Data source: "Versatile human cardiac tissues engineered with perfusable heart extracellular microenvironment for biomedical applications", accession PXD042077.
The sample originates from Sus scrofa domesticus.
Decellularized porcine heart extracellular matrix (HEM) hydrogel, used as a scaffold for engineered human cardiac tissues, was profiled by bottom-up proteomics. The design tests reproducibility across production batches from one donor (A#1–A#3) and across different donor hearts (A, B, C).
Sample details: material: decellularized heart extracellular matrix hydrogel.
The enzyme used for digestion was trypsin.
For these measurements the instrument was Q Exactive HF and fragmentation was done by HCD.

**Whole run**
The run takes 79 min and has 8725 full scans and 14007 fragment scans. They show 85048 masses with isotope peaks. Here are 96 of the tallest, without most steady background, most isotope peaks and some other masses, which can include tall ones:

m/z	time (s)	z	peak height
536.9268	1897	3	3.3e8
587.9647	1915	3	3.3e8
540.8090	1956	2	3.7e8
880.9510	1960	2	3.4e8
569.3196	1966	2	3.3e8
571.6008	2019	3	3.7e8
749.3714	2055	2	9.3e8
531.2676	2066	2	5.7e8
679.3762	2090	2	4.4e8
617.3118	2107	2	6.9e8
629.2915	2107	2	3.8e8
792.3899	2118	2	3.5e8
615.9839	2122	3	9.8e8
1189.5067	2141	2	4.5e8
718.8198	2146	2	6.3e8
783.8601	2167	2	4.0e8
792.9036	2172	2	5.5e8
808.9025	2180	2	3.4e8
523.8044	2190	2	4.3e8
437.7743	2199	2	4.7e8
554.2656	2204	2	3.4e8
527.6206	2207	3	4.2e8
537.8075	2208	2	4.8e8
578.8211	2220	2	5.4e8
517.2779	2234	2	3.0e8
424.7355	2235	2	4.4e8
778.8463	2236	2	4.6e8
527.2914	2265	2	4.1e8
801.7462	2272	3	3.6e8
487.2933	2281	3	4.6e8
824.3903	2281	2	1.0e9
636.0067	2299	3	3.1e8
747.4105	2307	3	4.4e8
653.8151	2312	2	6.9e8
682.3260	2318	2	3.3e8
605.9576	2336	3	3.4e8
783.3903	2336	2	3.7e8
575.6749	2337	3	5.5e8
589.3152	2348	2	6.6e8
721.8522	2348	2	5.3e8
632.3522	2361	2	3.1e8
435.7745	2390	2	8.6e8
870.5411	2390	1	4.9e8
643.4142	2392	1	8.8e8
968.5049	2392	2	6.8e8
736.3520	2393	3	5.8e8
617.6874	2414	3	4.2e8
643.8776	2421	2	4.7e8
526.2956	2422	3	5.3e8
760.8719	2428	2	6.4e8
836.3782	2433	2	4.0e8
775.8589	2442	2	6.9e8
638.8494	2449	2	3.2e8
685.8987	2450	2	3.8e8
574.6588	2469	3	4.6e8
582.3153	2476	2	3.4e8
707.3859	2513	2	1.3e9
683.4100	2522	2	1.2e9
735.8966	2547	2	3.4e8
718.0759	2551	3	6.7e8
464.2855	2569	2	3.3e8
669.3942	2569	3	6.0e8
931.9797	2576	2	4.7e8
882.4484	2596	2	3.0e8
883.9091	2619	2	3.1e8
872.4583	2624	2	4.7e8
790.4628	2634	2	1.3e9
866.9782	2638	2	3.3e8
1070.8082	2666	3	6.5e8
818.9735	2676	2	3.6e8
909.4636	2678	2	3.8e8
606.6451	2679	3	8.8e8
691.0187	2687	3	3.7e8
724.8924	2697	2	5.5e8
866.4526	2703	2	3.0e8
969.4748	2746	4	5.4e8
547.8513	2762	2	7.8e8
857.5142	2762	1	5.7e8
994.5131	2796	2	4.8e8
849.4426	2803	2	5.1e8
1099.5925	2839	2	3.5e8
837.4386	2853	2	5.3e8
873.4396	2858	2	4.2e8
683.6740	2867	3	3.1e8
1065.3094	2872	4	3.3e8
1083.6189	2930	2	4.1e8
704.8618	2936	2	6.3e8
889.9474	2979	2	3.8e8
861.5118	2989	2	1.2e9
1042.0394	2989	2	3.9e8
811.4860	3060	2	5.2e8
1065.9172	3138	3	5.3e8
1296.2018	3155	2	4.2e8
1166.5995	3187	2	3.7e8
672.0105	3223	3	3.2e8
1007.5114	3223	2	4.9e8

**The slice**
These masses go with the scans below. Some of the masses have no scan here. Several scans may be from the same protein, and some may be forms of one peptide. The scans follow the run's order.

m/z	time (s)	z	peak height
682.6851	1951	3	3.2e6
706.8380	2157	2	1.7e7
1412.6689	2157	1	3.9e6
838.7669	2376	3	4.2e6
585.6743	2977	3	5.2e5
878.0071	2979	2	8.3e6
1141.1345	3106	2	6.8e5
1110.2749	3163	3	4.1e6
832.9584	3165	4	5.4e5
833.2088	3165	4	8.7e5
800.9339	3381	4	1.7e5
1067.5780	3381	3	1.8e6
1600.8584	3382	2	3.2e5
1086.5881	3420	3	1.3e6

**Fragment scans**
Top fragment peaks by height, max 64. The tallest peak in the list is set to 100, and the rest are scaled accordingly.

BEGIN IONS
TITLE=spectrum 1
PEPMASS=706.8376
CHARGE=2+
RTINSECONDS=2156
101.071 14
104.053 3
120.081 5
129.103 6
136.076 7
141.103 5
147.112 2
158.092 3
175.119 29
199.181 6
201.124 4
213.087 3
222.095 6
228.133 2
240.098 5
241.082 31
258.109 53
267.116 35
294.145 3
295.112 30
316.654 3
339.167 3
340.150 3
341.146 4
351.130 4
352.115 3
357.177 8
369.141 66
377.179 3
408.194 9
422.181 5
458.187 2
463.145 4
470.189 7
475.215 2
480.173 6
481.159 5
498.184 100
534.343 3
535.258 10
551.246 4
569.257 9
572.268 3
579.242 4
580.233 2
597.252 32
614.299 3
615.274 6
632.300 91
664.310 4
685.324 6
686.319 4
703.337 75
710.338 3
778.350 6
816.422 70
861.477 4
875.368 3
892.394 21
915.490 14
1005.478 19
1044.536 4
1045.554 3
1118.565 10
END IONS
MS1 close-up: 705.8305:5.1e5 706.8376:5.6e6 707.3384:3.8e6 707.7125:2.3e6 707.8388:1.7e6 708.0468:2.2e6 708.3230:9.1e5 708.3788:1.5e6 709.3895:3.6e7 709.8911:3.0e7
First choice: MYIINNEIC(cam)SR, confident
From: Microfibril associated protein 5 (MFAP5, A0A8D0WIR8)
Fragment annotation: 104.053 [immonium M], 136.076 [immonium Y], 158.092 [y1-NH3], 175.119 [y1], 267.116 [a2], 295.112 [b2], 339.167 [internal NEI-H2O], 357.177 [internal NEI], 408.194 [b3], 422.181 [y3], 535.258 [y4], 664.310 [y5], 778.350 [y6], 875.368 [y7-NH3], 892.394 [y7], 1005.478 [y8], 1118.565 [y9]

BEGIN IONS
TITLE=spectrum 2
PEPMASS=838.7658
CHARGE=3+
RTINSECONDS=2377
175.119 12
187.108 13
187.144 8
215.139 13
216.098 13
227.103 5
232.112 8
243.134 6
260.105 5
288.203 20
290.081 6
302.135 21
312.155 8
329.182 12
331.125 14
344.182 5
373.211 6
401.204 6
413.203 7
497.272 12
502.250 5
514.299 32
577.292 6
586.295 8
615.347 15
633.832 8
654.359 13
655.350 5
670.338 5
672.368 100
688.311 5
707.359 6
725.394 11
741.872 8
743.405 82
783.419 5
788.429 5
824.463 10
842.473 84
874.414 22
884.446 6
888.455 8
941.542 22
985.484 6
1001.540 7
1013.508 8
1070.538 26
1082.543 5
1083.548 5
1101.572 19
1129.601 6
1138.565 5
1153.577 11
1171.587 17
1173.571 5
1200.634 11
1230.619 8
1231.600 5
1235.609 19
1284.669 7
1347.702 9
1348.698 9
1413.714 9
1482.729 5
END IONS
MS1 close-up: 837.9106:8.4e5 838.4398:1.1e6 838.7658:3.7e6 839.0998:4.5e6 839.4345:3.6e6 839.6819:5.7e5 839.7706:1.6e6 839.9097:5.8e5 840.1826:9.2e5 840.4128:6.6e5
First choice: SVDVTEKDPVTLEC(cam)VVAGTPELR, confident
From: Titin (A0A480SN35)
Fragment annotation: 175.119 [y1], 187.108 [b2], 187.144 [internal TL-CO], 215.139 [internal TL], 227.103 [internal PE], 232.112 [internal C(cam)V-CO], 243.134 [internal LE], 260.105 [internal C(cam)V], 288.203 [y2], 290.081 [internal EC(cam)], 302.135 [b3], 312.155 [internal DPV], 329.182 [internal VAGT], 344.182 [internal TLE], 373.211 [a4], 401.204 [b4], 413.203 [internal DPVT], 497.272 [y4-NH3], 502.250 [b5], 514.299 [y4], 577.292 [b11-H2O(2+)], 586.295 [b11(2+)], 615.347 [y5], 633.832 [b12-H2O(2+)], 654.359 [y6-H2O], 672.368 [y6], 707.359 [b13(2+)], 725.394 [y7-H2O], 743.405 [y7], 824.463 [y8-H2O], 842.473 [y8], 874.414 [b8], 941.542 [y9], 1070.538 [b10], 1101.572 [y10], 1153.577 [b11-H2O], 1171.587 [b11], 1230.619 [y11], 1284.669 [b12], 1413.714 [b13]

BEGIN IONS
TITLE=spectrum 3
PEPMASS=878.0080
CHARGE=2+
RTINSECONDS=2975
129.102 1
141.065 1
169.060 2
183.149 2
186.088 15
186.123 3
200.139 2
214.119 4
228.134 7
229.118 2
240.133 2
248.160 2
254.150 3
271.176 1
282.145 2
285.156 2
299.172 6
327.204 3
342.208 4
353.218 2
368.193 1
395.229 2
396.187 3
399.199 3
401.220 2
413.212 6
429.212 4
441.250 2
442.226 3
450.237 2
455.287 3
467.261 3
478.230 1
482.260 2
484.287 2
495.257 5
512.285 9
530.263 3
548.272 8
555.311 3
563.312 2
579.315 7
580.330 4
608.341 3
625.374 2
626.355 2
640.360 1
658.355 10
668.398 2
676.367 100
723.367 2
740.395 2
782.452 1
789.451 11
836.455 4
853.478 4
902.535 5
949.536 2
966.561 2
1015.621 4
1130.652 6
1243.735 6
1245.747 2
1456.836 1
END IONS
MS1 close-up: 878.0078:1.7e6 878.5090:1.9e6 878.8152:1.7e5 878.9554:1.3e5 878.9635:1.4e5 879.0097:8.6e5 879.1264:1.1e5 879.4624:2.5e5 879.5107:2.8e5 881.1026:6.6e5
First choice: ANINVLDLIIPPSFTK, confident
From: Titin (A0A480SN35)
Fragment annotation: 129.102 [y1-H2O], 169.060 [b2-NH3], 186.088 [b2], 186.123 [internal NV-CO], 200.139 [internal NI-CO], 214.119 [internal NV], 228.134 [internal NI], 229.118 [internal LD], 248.160 [y2], 271.176 [a3], 282.145 [b3-NH3], 299.172 [b3], 327.204 [internal INV], 395.229 [y3], 396.187 [b4-NH3], 413.212 [b4], 429.212 [internal PPSF], 442.226 [internal NVLD], 455.287 [internal LDLI], 482.260 [y4], 484.287 [a5], 495.257 [b5-NH3], 512.285 [b5], 530.263 [internal PPSFT], 579.315 [y5], 608.341 [b6-NH3], 658.355 [y6-H2O], 676.367 [y6], 723.367 [b7-NH3], 740.395 [b7], 789.451 [y7], 836.455 [b8-NH3], 853.478 [b8], 902.535 [y8], 949.536 [b9-NH3], 966.561 [b9], 1015.621 [y9], 1130.652 [y10], 1243.735 [y11], 1456.836 [y13]

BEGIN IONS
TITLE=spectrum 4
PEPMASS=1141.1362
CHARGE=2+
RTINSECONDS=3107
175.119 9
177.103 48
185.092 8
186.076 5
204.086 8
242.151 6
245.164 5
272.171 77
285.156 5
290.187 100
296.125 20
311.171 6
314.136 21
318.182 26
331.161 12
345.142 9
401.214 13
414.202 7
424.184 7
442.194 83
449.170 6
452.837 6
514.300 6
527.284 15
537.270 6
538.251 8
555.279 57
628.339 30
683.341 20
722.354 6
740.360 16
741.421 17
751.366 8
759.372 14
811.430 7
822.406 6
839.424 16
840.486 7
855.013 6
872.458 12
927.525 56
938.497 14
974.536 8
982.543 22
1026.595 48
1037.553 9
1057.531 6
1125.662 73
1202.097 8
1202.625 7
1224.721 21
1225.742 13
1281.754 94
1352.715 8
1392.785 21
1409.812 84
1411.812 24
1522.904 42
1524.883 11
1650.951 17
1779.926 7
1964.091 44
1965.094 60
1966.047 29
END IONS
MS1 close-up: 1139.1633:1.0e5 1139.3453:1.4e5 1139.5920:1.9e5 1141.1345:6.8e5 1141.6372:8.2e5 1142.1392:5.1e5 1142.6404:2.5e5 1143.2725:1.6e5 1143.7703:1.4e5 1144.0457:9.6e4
First choice: (cam)-FLPSEQIQGVVVSVINLEPR, likely
From: Cartilage intermediate layer protein 1 (CILP, O19112), if the peptide is right
Fragment annotation: 175.119 [y1], 177.103 [a1], 185.092 [internal PS], 242.151 [internal QI], 272.171 [y2], 285.156 [internal QGV], 290.187 [a2], 296.125 [internal PSE-H2O], 314.136 [internal PSE], 318.182 [b2], 345.142 [internal SEQ], 401.214 [y3], 442.194 [internal PSEQ], 514.300 [y4], 555.279 [internal PSEQI], 628.339 [y5], 741.421 [y6], 759.372 [b6], 840.486 [y7], 872.458 [b7], 927.525 [y8], 982.543 [y18(2+)], 1026.595 [y9], 1057.531 [b9], 1125.662 [y10], 1224.721 [y11], 1281.754 [y12], 1392.785 [y13-NH3], 1409.812 [y13], 1522.904 [y14], 1650.951 [y15], 1964.091 [y18], 1965.094 [y18 isotope]

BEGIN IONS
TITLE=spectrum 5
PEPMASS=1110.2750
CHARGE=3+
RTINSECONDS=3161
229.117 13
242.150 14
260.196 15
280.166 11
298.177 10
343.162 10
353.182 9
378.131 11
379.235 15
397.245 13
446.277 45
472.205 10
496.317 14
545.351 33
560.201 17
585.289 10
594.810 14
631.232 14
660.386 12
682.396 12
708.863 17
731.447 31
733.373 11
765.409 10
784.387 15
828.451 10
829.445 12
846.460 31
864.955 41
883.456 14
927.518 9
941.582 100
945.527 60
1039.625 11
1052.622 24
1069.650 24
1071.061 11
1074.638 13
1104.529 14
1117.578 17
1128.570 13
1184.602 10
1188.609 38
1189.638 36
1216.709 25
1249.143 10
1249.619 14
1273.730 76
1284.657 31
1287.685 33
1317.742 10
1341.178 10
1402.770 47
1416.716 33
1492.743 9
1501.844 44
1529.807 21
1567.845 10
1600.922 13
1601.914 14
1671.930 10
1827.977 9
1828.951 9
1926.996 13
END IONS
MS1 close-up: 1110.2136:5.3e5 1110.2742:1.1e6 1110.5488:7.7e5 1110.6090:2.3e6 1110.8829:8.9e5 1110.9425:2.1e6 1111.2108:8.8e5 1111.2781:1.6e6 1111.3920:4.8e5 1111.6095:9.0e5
First choice: KLSDTSTLVGDAVELQAVVEGFQPISVVWLK, confident
From: a variant or close relative of Titin (A0A480SN35)
Fragment annotation: 229.117 [internal VE], 242.150 [internal LQ], 260.196 [y2], 280.166 [internal PIS-H2O], 298.177 [internal PIS], 343.162 [internal VGDA], 397.245 [internal PISV], 446.277 [y3], 496.317 [internal PISVV], 545.351 [y4], 594.810 [b12(2+)], 682.396 [internal PISVVW], 708.863 [b14(2+)], 731.447 [y6], 733.373 [b7], 765.409 [b15(2+)], 828.451 [b8-H2O], 829.445 [b16(2+)], 846.460 [b8], 864.955 [b17(2+)], 927.518 [b9-H2O], 941.582 [y8], 945.527 [b9], 1052.622 [y9-NH3], 1069.650 [y9], 1117.578 [b11], 1188.609 [b12], 1216.709 [y10], 1273.730 [y11], 1287.685 [b13], 1402.770 [y12], 1416.716 [b14], 1501.844 [y13], 1529.807 [b15], 1600.922 [y14], 1601.914 [y14 isotope], 1671.930 [y15], 1827.977 [b18]

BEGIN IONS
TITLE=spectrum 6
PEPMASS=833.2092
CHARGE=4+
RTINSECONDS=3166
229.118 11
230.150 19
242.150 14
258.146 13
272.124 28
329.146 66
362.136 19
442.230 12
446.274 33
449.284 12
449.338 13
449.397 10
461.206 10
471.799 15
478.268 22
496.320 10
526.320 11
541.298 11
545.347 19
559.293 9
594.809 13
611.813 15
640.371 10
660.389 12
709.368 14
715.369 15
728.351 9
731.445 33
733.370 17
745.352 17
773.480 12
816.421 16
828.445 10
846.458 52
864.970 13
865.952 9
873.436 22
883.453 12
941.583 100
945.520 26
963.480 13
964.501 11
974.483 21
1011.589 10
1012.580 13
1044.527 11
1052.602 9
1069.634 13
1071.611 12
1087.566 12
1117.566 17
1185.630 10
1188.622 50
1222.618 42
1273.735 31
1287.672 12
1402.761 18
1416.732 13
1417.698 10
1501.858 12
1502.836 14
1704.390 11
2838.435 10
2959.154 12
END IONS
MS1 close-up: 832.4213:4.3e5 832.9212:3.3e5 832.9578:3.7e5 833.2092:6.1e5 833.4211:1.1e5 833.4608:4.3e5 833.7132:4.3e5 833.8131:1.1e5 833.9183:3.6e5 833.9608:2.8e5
First choice: KLSDTSTLVGDAVELQAVVEGFQPISVVWLK at M+1, confident
From: a variant or close relative of Titin (A0A480SN35)
Fragment annotation: 229.118 [internal VE], 242.150 [internal LQ], 272.124 [internal VGD], 442.230 [internal ELQA], 446.274 [y3], 526.320 [y9-H2O(2+)], 545.347 [y4], 559.293 [b11(2+)], 594.809 [b12(2+)], 715.369 [b7-H2O], 731.445 [y6], 733.370 [b7], 828.445 [precursor-H2O(4+)], 846.458 [b8], 864.970 [b17(2+)], 941.583 [y8], 945.520 [b9], 1012.580 [y18-H2O(2+)], 1052.602 [y9-NH3], 1069.634 [y9], 1117.566 [b11], 1185.630 [b23-H2O(2+)], 1188.622 [b12], 1273.735 [y11], 1287.672 [b13], 1402.761 [y12], 1416.732 [b14], 1501.858 [y13]

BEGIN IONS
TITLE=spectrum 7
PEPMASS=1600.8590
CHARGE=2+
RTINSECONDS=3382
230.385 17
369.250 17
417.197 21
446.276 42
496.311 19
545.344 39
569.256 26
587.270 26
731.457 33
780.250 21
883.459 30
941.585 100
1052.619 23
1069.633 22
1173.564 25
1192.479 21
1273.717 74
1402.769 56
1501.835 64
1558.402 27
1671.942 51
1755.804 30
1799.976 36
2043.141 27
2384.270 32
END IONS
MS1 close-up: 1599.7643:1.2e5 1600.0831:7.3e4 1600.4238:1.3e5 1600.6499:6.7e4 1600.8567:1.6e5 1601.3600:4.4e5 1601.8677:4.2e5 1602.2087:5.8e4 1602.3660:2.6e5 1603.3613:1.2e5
Compared with scan 5, the neutral mass is about 128.10 Da lighter. Recurring here: that scan's y4, y6, y8, y9, y11, y12, y13 and y15.
First choice: LSDTSTLVGDAVELQAVVEGFQPISVVWLK, probable
From: a variant or close relative of Titin (A0A480SN35)
Fragment annotation: 417.197 [b4], 446.276 [y3], 496.311 [internal PISVV], 545.344 [y4], 587.270 [b6-H2O], 731.457 [y6], 941.585 [y8], 1052.619 [y9-NH3], 1069.633 [y9], 1273.717 [y11], 1402.769 [y12], 1501.835 [y13], 1671.942 [y15], 1799.976 [y16], 2384.270 [y22]

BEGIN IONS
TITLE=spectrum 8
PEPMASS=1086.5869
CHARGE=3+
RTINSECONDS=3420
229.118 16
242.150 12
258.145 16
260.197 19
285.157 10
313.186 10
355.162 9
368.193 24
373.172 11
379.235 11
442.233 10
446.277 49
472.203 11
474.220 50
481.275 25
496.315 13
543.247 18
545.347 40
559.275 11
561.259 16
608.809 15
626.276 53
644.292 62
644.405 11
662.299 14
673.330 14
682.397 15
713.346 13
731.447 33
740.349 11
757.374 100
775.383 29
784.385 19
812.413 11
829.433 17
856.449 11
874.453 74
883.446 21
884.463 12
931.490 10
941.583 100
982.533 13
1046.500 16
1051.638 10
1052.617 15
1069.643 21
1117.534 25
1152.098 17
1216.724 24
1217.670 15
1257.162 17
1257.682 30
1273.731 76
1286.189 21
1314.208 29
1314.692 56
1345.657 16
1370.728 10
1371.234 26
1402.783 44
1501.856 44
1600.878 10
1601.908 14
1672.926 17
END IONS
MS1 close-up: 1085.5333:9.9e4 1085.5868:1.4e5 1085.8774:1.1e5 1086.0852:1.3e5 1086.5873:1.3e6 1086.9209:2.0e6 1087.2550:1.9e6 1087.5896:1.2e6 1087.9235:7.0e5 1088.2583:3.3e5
Compared with scan 7, the neutral mass is about 57.04 Da heavier. The peaks in common include scan 7's y3, y4, y6, y8, y9, y11, y12 and y13.
First choice: (cam)-LSDTSTLVGDAVELQAVVEGFQPISVVWLK, likely
From: a variant or close relative of Titin (A0A480SN35), if the peptide is right
Fragment annotation: 229.118 [internal VE], 242.150 [internal LQ], 258.145 [b2], 260.197 [y2], 313.186 [internal LQA], 355.162 [b3-H2O], 373.172 [b3], 442.233 [internal ELQA], 446.277 [y3], 474.220 [b4], 496.315 [internal PISVV], 543.247 [b5-H2O], 545.347 [y4], 561.259 [b5], 644.292 [b6-H2O], 662.299 [b6], 682.397 [internal PISVVW], 731.447 [y6], 757.374 [b7-H2O], 775.383 [b7], 856.449 [b8-H2O], 874.453 [b8], 941.583 [y8], 1046.500 [b10], 1051.638 [y9-H2O], 1052.617 [y9-NH3], 1069.643 [y9], 1117.534 [b11], 1216.724 [y10], 1273.731 [y11], 1345.657 [b13], 1402.783 [y12], 1501.856 [y13]

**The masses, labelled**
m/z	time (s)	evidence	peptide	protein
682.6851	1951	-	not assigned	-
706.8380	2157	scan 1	MYIINNEIC(cam)SR	MFAP5
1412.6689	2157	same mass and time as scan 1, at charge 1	MYIINNEIC(cam)SR	MFAP5
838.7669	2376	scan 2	SVDVTEKDPVTLEC(cam)VVAGTPELR	Titin (A0A480SN35)
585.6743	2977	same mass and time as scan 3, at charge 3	ANINVLDLIIPPSFTK	Titin (A0A480SN35)
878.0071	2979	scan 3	ANINVLDLIIPPSFTK	Titin (A0A480SN35)
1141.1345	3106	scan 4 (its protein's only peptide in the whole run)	(cam)-FLPSEQIQGVVVSVINLEPR (uncertain)	CILP, if the peptide is right (rests on one peptide)
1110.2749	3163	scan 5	KLSDTSTLVGDAVELQAVVEGFQPISVVWLK	a variant or close relative of Titin (A0A480SN35)
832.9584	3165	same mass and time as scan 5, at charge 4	KLSDTSTLVGDAVELQAVVEGFQPISVVWLK	a variant or close relative of Titin (A0A480SN35)
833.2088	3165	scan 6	KLSDTSTLVGDAVELQAVVEGFQPISVVWLK at M+1	a variant or close relative of Titin (A0A480SN35)
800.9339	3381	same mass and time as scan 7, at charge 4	LSDTSTLVGDAVELQAVVEGFQPISVVWLK	a variant or close relative of Titin (A0A480SN35)
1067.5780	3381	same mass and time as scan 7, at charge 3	LSDTSTLVGDAVELQAVVEGFQPISVVWLK	a variant or close relative of Titin (A0A480SN35)
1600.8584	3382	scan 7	LSDTSTLVGDAVELQAVVEGFQPISVVWLK	a variant or close relative of Titin (A0A480SN35)
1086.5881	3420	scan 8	(cam)-LSDTSTLVGDAVELQAVVEGFQPISVVWLK (uncertain)	a variant or close relative of Titin (A0A480SN35), if the peptide is right

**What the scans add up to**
- Scans 2, 3, 5, 6 and 7: 4 peptides of Titin (A0A480SN35) or of its close relatives. Scan 8 may belong here too.